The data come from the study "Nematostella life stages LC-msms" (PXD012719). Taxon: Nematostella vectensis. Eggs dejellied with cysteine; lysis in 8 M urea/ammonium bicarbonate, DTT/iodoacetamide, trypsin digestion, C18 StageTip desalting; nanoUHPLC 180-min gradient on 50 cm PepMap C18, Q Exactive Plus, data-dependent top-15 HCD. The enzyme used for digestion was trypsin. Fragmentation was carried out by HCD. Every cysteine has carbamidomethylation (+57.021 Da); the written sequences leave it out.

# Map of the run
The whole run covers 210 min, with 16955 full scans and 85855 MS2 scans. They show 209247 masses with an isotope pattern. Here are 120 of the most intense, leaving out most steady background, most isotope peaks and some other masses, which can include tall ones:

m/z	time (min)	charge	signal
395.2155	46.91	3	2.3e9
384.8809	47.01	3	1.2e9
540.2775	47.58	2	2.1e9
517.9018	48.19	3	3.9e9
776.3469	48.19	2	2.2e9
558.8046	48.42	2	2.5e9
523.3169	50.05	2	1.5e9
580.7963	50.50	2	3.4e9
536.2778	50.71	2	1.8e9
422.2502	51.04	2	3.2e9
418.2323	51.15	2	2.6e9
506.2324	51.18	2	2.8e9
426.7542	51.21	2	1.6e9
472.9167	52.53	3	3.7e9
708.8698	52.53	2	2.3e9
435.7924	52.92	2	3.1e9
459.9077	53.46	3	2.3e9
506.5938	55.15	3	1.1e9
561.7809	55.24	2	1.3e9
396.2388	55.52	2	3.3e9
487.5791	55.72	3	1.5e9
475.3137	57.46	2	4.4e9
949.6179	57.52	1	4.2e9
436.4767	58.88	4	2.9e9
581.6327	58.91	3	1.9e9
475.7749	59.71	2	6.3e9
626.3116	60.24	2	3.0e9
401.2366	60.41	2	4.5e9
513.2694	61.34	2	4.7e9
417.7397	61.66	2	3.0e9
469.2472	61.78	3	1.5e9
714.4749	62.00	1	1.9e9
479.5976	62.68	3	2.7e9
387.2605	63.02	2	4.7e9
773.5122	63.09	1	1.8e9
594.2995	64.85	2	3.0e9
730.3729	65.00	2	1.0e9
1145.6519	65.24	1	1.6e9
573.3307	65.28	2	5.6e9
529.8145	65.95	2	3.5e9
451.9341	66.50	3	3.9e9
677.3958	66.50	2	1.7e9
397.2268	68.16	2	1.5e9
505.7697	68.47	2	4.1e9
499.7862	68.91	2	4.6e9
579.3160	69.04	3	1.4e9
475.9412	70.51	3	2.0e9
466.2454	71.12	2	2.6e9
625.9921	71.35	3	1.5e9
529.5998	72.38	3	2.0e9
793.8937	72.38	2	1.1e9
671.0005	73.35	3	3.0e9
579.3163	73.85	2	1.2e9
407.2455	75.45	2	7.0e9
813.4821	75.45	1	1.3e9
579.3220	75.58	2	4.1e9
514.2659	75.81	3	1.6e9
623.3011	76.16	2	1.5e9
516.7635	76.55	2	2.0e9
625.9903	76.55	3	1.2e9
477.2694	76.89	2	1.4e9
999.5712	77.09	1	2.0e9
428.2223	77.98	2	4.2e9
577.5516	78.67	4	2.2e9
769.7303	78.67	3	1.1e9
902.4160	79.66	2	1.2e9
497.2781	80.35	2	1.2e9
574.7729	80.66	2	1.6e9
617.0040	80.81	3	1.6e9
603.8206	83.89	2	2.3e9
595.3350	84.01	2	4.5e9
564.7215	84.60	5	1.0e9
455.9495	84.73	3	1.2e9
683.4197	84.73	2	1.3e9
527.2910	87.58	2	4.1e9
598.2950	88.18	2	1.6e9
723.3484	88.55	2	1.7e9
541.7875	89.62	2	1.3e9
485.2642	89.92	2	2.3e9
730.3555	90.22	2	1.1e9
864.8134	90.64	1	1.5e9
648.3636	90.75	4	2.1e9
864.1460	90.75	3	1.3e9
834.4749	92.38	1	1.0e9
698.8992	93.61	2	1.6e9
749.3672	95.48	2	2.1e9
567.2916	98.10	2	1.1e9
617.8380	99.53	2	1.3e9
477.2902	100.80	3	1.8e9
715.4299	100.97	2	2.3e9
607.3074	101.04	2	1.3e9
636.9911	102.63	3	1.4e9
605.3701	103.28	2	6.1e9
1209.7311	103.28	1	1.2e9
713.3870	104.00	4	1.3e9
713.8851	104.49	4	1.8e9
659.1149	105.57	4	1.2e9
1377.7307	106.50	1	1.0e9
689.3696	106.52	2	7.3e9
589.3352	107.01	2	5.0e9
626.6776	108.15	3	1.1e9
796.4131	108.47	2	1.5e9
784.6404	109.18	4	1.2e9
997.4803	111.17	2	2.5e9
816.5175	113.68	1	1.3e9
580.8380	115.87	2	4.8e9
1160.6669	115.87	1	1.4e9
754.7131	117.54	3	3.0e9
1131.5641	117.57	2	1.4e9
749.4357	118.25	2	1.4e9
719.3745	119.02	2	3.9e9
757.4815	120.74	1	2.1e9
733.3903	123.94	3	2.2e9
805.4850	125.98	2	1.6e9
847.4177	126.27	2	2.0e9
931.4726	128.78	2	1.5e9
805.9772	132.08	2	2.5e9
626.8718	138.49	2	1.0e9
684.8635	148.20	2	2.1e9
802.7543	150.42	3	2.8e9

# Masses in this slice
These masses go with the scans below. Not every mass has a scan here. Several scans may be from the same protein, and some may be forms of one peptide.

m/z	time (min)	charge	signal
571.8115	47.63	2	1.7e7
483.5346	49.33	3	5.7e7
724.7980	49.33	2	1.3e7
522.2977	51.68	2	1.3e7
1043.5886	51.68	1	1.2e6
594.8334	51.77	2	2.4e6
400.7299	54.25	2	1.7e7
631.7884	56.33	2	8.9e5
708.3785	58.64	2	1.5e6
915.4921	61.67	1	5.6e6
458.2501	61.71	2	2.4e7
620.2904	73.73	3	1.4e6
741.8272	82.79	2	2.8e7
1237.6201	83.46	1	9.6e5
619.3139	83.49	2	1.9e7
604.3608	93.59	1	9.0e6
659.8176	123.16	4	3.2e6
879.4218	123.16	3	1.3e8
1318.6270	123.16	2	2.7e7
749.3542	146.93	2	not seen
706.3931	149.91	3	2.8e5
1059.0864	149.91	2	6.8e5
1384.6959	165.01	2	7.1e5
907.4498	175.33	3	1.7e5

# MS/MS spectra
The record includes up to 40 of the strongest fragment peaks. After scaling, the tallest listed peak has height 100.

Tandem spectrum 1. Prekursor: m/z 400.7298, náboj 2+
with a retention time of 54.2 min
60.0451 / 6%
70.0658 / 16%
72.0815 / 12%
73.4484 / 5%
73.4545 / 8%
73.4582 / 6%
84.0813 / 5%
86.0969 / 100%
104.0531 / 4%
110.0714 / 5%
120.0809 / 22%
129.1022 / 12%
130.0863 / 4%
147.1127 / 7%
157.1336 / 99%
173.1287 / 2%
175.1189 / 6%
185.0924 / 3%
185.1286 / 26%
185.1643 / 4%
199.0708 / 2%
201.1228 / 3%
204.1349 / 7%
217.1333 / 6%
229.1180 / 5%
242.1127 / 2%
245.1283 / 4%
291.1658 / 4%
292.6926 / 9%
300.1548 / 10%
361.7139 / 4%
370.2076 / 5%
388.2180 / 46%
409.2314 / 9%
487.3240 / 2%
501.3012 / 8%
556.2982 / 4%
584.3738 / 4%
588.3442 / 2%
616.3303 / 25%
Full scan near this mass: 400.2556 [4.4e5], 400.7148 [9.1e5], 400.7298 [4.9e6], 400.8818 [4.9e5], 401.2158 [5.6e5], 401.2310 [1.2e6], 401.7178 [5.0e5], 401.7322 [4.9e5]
Peptide: ALDLPSGK
Match confidence: 99%
Other candidates: nothing close
Peak labels: 60.0451 imm(S), 70.0658 imm(P), 84.0813 imm(K-17), 86.0969 imm(L/I), 129.1022 y1-18, 130.0863 y1-17, 147.1127 y1, 157.1336 a2, 185.0924 int. PS, 185.1286 b2, 201.1228 int. LD-28, 204.1349 y2, 229.1180 int. LD, 242.1127 int. PSG, 291.1658 y3, 300.1548 b3, 370.2076 y4-18, 388.2180 y4, 501.3012 y5, 616.3303 y6

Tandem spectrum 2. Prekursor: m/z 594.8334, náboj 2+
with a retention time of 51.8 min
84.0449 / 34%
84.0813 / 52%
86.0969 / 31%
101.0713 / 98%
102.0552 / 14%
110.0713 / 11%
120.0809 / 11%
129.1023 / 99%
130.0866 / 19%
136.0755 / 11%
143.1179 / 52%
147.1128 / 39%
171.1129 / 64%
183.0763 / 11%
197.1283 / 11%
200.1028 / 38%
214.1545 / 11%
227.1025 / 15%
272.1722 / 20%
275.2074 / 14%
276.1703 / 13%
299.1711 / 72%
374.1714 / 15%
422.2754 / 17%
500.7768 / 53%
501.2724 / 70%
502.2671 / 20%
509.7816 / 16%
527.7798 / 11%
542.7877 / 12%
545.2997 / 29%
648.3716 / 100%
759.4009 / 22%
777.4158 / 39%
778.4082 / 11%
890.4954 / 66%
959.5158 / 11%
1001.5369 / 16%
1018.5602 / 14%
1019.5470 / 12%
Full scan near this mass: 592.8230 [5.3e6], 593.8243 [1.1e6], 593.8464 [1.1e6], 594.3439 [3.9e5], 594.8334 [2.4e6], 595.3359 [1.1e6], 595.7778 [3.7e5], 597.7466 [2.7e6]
Peptide: VAQLEPEFKK
Match confidence: 99%
Other candidates: nothing close
Peak labels: 84.0449 imm(E-18), 84.0813 imm(K-17), 86.0969 imm(L/I), 101.0713 imm(Q), 102.0552 imm(E), 120.0809 imm(F), 129.1023 y1-18, 130.0866 y1-17, 143.1179 a2, 147.1128 y1, 171.1129 b2, 200.1028 int. AQ, 227.1025 int. EP, 275.2074 y2, 276.1703 int. FK, 299.1711 b3, 374.1714 int. PEF, 422.2754 y3, 500.7768 y8-18^2, 501.2724 y8-17^2, 502.2671 int. PEFK, 509.7816 y8^2, 545.2997 y9^2, 648.3716 y5, 759.4009 y6-18, 777.4158 y6, 890.4954 y7, 1001.5369 y8-17, 1018.5602 y8

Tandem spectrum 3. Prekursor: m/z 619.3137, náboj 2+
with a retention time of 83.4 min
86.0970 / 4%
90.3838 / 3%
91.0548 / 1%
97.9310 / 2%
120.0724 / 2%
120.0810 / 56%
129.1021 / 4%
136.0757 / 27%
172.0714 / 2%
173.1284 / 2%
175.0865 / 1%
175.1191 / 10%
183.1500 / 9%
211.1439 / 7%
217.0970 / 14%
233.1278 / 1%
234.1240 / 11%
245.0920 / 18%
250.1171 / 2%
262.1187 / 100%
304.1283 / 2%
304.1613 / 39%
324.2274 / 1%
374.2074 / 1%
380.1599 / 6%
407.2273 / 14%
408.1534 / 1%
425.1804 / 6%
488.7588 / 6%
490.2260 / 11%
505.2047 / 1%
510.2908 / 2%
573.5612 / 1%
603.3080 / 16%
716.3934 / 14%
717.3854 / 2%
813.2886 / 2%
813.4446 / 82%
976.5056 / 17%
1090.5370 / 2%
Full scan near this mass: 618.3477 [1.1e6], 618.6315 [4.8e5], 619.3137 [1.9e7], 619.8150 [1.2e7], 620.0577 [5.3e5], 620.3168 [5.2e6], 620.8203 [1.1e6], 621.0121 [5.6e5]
Peptide: FNYPIIADER
Match confidence: 99%
Other candidates: nothing close
Peak labels: 86.0970 imm(L/I), 120.0810 imm(F), 136.0757 imm(Y), 175.1191 y1, 183.1500 int. PI-28, 211.1439 int. PI, 234.1240 a2, 245.0920 b2-17, 262.1187 b2, 304.1613 y2, 324.2274 int. PII, 374.2074 int. YPI, 407.2273 y7^2, 408.1534 b3-17, 425.1804 b3, 488.7588 y8^2, 490.2260 y4, 505.2047 b4-17, 510.2908 int. PIIAD, 603.3080 y5, 716.3934 y6, 813.4446 y7, 976.5056 y8

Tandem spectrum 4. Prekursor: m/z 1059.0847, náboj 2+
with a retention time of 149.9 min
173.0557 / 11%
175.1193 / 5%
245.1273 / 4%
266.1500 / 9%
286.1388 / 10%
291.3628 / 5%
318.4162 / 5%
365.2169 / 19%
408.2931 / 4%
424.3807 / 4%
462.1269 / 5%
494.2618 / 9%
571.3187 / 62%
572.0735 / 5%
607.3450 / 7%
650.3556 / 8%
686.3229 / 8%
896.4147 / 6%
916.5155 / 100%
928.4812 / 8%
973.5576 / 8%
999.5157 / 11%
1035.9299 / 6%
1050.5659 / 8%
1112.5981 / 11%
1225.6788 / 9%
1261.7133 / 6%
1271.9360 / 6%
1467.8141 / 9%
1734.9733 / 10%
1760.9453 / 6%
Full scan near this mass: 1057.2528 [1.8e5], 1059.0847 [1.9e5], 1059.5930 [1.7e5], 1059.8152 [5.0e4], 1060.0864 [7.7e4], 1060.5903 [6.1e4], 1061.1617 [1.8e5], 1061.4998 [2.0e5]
Peptide: (carb)-ELPPAVELLLAGGKDPLADR
Match confidence: 90%
Other candidates: nothing close
Peak labels: 173.0557 b1, 175.1193 y1, 266.1500 int. PPA, 286.1388 b2, 365.2169 int. PPAV, 494.2618 int. PPAVE, 571.3187 y5, 607.3450 int. PPAVEL, 650.3556 b6, 916.5155 y18^2, 928.4812 y9, 999.5157 y10, 1050.5659 parent-17^2, 1112.5981 y11, 1225.6788 y12, 1467.8141 y14, 1734.9733 y17

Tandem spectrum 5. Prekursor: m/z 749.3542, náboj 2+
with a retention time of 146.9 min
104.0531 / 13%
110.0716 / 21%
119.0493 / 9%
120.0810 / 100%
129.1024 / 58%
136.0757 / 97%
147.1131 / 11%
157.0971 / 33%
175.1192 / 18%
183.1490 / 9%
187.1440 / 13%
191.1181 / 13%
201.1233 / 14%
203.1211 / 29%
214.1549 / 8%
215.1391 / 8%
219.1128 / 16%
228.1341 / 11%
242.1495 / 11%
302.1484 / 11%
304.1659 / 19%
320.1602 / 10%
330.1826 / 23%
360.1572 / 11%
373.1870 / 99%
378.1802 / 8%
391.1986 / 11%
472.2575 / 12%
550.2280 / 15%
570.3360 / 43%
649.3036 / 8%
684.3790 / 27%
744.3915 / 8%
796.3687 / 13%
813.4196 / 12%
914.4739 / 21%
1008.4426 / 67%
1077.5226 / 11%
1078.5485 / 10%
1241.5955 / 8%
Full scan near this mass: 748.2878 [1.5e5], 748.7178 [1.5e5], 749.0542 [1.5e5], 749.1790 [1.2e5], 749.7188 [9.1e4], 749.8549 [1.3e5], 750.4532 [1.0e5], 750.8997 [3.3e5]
Peptide: (carb)-LFSVPDFVGDACK
Match confidence: 90%
Other candidates: nothing close
Peak labels: 120.0810 imm(F), 129.1024 a1, 147.1131 y1, 157.0971 b1, 304.1659 b2, 360.1572 int. PDF, 373.1870 b3-18, 378.1802 y3, 391.1986 b3, 472.2575 b4-18, 550.2280 y5, 649.3036 y6, 796.3687 y7, 1008.4426 y9

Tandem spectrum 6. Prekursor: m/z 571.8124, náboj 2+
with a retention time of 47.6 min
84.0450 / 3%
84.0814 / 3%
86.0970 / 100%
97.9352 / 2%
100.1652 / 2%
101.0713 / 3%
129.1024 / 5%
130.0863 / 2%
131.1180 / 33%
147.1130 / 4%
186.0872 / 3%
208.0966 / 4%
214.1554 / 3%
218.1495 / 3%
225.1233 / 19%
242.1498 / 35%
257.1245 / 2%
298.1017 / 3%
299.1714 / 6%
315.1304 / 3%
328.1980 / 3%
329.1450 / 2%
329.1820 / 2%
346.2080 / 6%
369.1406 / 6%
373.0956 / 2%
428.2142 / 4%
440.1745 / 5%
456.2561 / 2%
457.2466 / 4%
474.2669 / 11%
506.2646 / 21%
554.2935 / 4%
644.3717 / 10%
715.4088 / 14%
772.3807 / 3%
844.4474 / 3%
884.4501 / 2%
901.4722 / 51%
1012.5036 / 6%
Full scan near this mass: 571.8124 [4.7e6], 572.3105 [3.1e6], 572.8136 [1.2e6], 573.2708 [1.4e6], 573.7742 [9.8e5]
Peptide: IQGEAAVQQAK
Match confidence: 99%
Other candidates: nothing close
Peak labels: 84.0450 imm(E-18), 84.0814 imm(K-17), 86.0970 imm(L/I), 101.0713 imm(Q), 129.1024 y1-18, 130.0863 y1-17, 147.1130 y1, 186.0872 int. QG, 214.1554 a2, 218.1495 y2, 225.1233 b2-17, 242.1498 b2, 257.1245 int. QQ, 299.1714 b3, 315.1304 int. QGE, 328.1980 y3-18, 329.1450 int. GEAA, 329.1820 y3-17, 346.2080 y3, 428.2142 b4, 456.2561 y4-18, 474.2669 y4, 506.2646 y10-18^2, 644.3717 y6, 715.4088 y7, 844.4474 y8, 884.4501 y9-17, 901.4722 y9, 1012.5036 y10-17

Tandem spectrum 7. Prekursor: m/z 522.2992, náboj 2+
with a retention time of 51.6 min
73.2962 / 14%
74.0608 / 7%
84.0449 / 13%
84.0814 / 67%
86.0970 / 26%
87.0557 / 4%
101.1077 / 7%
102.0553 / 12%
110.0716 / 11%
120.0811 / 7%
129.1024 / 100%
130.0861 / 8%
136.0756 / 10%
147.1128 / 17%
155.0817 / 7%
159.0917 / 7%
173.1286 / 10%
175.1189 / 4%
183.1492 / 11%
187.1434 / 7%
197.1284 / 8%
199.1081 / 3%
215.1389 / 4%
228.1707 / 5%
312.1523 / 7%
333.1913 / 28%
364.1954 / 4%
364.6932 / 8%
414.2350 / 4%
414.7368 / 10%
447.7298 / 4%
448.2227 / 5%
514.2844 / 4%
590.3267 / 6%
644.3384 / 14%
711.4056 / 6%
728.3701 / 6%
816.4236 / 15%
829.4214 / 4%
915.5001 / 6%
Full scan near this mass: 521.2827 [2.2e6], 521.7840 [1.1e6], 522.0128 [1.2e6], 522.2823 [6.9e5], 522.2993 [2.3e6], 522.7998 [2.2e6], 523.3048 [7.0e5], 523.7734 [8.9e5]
Peptide: KVATPVDWK
Match confidence: 99%
Other candidates: nothing close
Peak labels: 74.0608 imm(T), 84.0814 imm(K-17), 101.1077 a1, 129.1024 y1-18, 130.0861 y1-17, 147.1128 y1, 159.0917 imm(W), 228.1707 b2, 333.1913 y2, 364.1954 y6-18^2, 448.2227 y3, 644.3384 y5, 711.4056 b7, 728.3701 y6-17, 816.4236 y7, 915.5001 y8

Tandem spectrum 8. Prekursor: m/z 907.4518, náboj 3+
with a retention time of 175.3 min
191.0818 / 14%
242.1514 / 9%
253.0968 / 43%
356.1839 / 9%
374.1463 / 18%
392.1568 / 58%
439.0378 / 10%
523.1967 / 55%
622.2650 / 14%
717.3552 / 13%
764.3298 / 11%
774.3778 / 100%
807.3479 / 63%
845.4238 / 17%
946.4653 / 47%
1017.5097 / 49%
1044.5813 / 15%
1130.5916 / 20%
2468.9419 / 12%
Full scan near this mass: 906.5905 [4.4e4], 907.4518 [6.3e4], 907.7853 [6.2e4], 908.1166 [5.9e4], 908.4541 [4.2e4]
Peptide: (carb)-FSNMVNAIGAETIQAIATAGPDMQVK
Match confidence: 40%
Other candidates: nothing close
Peak labels: 191.0818 b1, 242.1514 int. IQ, 374.1463 b3-18, 392.1568 b3, 523.1967 b4, 622.2650 b5, 717.3552 y6, 774.3778 y7, 807.3479 b7, 845.4238 y8, 946.4653 y9, 1017.5097 y10, 1130.5916 y11

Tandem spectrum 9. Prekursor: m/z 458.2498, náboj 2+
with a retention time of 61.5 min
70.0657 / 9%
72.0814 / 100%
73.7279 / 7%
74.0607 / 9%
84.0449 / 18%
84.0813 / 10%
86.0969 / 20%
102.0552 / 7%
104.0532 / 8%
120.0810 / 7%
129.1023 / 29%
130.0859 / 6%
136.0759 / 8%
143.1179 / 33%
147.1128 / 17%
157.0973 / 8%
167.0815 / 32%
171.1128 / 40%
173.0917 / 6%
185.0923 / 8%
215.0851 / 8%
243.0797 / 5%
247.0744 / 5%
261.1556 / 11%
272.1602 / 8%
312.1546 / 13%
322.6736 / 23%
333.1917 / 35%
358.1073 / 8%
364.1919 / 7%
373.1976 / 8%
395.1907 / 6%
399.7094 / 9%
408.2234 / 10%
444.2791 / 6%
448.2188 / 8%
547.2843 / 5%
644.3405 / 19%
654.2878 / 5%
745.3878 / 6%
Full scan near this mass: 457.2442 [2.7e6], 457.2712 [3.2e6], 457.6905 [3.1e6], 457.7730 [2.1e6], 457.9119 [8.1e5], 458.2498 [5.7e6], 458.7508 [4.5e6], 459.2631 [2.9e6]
Compared with scan 7, this peptide measures about 128.10 Da lighter. Recurring here: that scan's y1, y2, y3 and y5.
Peptide: VATPVDWK
Match confidence: 99%
Other candidates: nothing close
Peak labels: 70.0657 imm(P), 72.0814 imm(V), 74.0607 imm(T), 84.0813 imm(K-17), 129.1023 y1-18, 130.0859 y1-17, 143.1179 a2, 147.1128 y1, 171.1128 b2, 173.0917 int. AT, 272.1602 b3, 312.1546 int. PVD, 322.6736 y5^2, 333.1917 y2, 364.1919 y6-18^2, 373.1976 y6^2, 399.7094 y7-18^2, 448.2188 y3, 547.2843 y4, 644.3405 y5, 745.3878 y6

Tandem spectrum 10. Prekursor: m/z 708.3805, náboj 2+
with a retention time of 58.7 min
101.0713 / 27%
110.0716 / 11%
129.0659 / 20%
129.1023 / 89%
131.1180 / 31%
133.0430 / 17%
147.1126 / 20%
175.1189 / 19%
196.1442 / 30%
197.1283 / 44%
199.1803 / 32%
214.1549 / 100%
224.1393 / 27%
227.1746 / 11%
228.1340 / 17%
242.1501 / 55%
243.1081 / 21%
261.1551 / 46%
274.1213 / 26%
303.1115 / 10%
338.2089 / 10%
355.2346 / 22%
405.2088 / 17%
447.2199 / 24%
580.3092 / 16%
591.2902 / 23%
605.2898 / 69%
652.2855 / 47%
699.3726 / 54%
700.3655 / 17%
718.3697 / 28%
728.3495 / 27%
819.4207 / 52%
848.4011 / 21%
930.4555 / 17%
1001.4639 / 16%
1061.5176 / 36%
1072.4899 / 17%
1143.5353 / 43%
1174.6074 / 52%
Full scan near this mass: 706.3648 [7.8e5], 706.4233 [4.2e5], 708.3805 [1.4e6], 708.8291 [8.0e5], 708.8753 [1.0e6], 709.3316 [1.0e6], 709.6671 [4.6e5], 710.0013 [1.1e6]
Peptide: QILNQTLGTGENK
Match confidence: 99%
Other candidates: nothing close
Peak labels: 101.0713 a1, 129.1023 y1-18, 147.1126 y1, 199.1803 int. IL-28, 214.1549 a2, 224.1393 b2-18, 227.1746 int. IL, 228.1340 int. LN, 242.1501 b2, 243.1081 int. NQ, 261.1551 y2, 338.2089 b3-17, 355.2346 b3, 447.2199 y4, 580.3092 b5-17, 605.2898 y6, 699.3726 parent-18^2, 700.3655 y7-18, 718.3697 y7, 819.4207 y8, 930.4555 y9-17, 1061.5176 y10, 1174.6074 y11

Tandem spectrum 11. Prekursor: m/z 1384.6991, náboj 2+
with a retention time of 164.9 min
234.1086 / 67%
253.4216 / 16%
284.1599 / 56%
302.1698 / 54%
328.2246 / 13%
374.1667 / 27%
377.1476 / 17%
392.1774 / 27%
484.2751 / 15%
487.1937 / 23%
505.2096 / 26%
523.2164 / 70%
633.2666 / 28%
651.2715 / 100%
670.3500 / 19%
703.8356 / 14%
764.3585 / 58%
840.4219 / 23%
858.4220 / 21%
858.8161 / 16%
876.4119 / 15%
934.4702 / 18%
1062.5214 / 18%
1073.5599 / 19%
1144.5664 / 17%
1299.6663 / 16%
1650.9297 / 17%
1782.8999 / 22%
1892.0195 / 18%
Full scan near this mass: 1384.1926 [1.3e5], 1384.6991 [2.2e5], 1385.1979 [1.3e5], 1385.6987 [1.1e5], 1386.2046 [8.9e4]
Peptide: STLITDGSTPVNLFSTAQGLIGAMGTSQ isolated at M+1
Match confidence: 90%
Other candidates: nothing close
Peak labels: 234.1086 y2, 284.1599 b3-18, 302.1698 b3, 328.2246 int. TLI, 374.1667 y4-18, 377.1476 int. MGTS, 392.1774 y4, 505.2096 y5-18, 523.2164 y5, 633.2666 y7-18, 651.2715 y7, 670.3500 b7-18, 764.3585 y8, 858.4220 b9-18, 934.4702 y10, 1062.5214 y11, 1299.6663 b13

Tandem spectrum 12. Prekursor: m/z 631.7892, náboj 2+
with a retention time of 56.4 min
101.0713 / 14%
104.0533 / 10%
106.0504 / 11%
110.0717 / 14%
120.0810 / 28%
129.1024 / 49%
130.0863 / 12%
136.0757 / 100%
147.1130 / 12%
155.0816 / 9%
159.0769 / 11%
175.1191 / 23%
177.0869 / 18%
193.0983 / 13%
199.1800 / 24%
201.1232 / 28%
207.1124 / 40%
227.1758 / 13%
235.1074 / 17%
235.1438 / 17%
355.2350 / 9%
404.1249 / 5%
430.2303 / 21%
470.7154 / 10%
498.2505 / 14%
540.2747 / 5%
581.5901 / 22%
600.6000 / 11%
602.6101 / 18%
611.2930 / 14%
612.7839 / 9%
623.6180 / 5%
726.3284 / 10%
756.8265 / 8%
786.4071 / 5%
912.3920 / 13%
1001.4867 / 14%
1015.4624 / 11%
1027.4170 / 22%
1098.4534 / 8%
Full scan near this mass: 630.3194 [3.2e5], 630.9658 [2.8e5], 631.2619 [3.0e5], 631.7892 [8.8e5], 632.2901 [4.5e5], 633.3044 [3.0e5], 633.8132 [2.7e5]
Peptide: LLQCDPSGSGAAS
Match confidence: 85%
Other candidates: nothing close
Peak labels: 101.0713 imm(Q), 106.0504 y1, 159.0769 y2-18, 177.0869 y2, 199.1800 a2, 227.1758 b2, 355.2350 b3, 1015.4624 b10

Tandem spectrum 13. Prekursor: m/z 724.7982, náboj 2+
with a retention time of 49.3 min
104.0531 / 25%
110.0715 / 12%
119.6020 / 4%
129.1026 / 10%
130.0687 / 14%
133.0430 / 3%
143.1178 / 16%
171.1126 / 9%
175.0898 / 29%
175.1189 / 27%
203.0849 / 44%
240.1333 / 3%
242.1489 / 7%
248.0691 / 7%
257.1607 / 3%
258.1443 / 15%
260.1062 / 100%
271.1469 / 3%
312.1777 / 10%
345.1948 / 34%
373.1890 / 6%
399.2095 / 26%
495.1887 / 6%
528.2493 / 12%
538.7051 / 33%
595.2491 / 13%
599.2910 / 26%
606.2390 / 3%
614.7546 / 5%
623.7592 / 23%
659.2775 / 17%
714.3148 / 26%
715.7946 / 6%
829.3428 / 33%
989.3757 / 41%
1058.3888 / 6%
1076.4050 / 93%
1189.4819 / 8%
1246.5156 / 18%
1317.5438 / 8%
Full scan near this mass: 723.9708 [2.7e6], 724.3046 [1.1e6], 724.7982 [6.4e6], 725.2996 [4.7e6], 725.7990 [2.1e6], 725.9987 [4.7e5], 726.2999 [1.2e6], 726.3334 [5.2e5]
Peptide: MAGLSCDDAESHR
Match confidence: 99%
Other candidates: nothing close
Peak labels: 104.0531 imm(M), 110.0715 imm(H), 133.0430 imm(C(cam)), 143.1178 int. GL-28, 171.1126 int. GL, 175.0898 a2, 175.1189 y1, 203.0849 b2, 240.1333 int. GLS-18, 242.1489 int. AGL, 248.0691 int. SC, 258.1443 int. GLS, 260.1062 b3, 312.1777 y2, 345.1948 a4, 373.1890 b4, 399.2095 y3, 495.1887 y8^2, 528.2493 y4, 538.7051 y9^2, 595.2491 y10^2, 599.2910 y5, 614.7546 y11-18^2, 623.7592 y11^2, 659.2775 y12^2, 714.3148 y6, 715.7946 parent-18^2, 829.3428 y7, 989.3757 y8, 1058.3888 y9-18, 1076.4050 y9, 1189.4819 y10, 1246.5156 y11, 1317.5438 y12

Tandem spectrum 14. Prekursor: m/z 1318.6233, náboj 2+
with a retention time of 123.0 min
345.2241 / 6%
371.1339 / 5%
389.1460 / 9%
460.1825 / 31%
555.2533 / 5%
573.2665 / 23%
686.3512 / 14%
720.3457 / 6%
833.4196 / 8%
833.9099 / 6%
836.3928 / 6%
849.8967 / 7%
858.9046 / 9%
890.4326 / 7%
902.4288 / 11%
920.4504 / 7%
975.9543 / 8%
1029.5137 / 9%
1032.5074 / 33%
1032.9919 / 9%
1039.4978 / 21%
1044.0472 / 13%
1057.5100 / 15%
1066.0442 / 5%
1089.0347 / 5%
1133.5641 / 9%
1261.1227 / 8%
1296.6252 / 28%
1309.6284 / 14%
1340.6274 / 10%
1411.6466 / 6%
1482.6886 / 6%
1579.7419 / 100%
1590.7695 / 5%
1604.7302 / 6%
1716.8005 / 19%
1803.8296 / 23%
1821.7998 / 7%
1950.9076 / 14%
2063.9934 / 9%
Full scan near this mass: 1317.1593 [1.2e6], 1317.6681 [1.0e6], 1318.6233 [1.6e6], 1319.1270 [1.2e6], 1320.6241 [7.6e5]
Peptide: DSWAILFSHPADYTPVCTTELGR
Match confidence: 99%
Other candidates: nothing close
Peak labels: 345.2241 y3, 371.1339 b3-18, 389.1460 b3, 460.1825 b4, 555.2533 b5-18, 573.2665 b5, 686.3512 b6, 833.4196 b7, 836.3928 y7, 849.8967 y15-18^2, 858.9046 y15^2, 920.4504 b8, 975.9543 y17^2, 1029.5137 a9, 1032.5074 y9, 1039.4978 b9-18, 1057.5100 b9, 1089.0347 y19^2, 1133.5641 y10, 1261.1227 y22^2, 1296.6252 y11, 1309.6284 parent-18^2, 1340.6274 b12, 1411.6466 y12, 1482.6886 y13, 1579.7419 y14, 1604.7302 b14, 1716.8005 y15, 1803.8296 y16, 1950.9076 y17, 2063.9934 y18

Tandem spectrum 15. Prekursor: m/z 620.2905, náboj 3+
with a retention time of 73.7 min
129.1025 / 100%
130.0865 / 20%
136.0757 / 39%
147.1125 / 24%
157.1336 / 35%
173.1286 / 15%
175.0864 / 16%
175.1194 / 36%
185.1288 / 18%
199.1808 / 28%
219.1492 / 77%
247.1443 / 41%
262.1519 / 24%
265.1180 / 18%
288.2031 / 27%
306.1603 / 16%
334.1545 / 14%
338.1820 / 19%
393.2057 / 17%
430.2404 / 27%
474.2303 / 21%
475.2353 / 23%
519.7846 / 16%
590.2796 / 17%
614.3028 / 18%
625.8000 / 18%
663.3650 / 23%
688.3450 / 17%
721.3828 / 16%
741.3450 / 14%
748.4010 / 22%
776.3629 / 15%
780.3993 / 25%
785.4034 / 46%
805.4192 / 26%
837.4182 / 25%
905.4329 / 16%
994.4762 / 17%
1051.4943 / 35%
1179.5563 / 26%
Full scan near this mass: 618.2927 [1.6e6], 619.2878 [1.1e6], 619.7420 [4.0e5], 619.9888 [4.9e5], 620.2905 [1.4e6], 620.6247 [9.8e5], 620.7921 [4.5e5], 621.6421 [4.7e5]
Peptide: FVMGSSAGAGSGEFHVYR
Match confidence: 99%
Other candidates: nothing close
Peak labels: 136.0757 imm(Y), 175.1194 y1, 219.1492 a2, 247.1443 b2, 338.1820 y2, 590.2796 y11^2, 625.8000 y12^2, 721.3828 y5, 741.3450 y15^2, 994.4762 y8, 1051.4943 y9, 1179.5563 y11

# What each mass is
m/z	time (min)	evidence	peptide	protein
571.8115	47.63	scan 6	IQGEAAVQQAK	Major vault protein (A7SJL4)
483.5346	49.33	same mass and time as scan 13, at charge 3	MAGLSCDDAESHR	Thioredoxin domain-containing protein (A7RMT9)
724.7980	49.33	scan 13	MAGLSCDDAESHR	Thioredoxin domain-containing protein (A7RMT9)
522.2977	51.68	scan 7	KVATPVDWK	Thioredoxin domain-containing protein (A7RMT9)
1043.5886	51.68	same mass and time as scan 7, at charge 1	KVATPVDWK	Thioredoxin domain-containing protein (A7RMT9)
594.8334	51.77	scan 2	VAQLEPEFKK	Thioredoxin domain-containing protein (A7RMT9)
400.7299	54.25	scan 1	ALDLPSGK	Thioredoxin domain-containing protein (A7RMT9)
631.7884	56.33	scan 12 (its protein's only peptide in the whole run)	LLQCDPSGSGAAS	EF-hand domain-containing protein (A7RMB4) (rests on one peptide)
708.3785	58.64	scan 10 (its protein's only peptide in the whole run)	QILNQTLGTGENK	Golgi apparatus membrane protein TVP23 homolog (A7SE47) (rests on one peptide)
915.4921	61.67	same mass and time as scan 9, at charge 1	VATPVDWK	Thioredoxin domain-containing protein (A7RMT9)
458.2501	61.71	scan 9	VATPVDWK	Thioredoxin domain-containing protein (A7RMT9)
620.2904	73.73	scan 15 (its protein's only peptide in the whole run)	FVMGSSAGAGSGEFHVYR	PRKR-interacting protein 1 homolog (A7RVJ2) (rests on one peptide)
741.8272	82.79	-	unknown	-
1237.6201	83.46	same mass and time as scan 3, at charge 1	FNYPIIADER	Thioredoxin domain-containing protein (A7RMT9)
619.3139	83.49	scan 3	FNYPIIADER	Thioredoxin domain-containing protein (A7RMT9)
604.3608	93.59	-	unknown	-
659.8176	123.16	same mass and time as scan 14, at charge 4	DSWAILFSHPADYTPVCTTELGR	Thioredoxin domain-containing protein (A7RMT9)
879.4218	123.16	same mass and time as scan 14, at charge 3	DSWAILFSHPADYTPVCTTELGR	Thioredoxin domain-containing protein (A7RMT9)
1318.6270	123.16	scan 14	DSWAILFSHPADYTPVCTTELGR	Thioredoxin domain-containing protein (A7RMT9)
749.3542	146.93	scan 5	(carb)-LFSVPDFVGDACK	Major vault protein (A7SJL4)
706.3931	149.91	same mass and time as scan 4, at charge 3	(carb)-ELPPAVELLLAGGKDPLADR	Major vault protein (A7SJL4)
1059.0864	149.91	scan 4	(carb)-ELPPAVELLLAGGKDPLADR	Major vault protein (A7SJL4)
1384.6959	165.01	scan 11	STLITDGSTPVNLFSTAQGLIGAMGTSQ isolated at M+1	Major vault protein (A7SJL4)
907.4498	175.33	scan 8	(carb)-FSNMVNAIGAETIQAIATAGPDMQVK (only a guess)	Major vault protein (A7SJL4), if the peptide is right

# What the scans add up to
- Scans 1, 2, 3, 7, 9, 13 and 14: 7 peptides of Thioredoxin domain-containing protein (NEMVEDRAFT_v1g234225, A7RMT9). These scans cover residues 28-60, 65-77, 97-106, 173-181 and 207-214 of its 224 residues.
- Scans 4, 5, 6 and 11: 4 peptides of Major vault protein (NEMVEDRAFT_v1g190506, A7SJL4). These scans cover residues 424-443, 565-577, 729-739 and 823-850 of its 850 residues. Scan 8 may belong here too.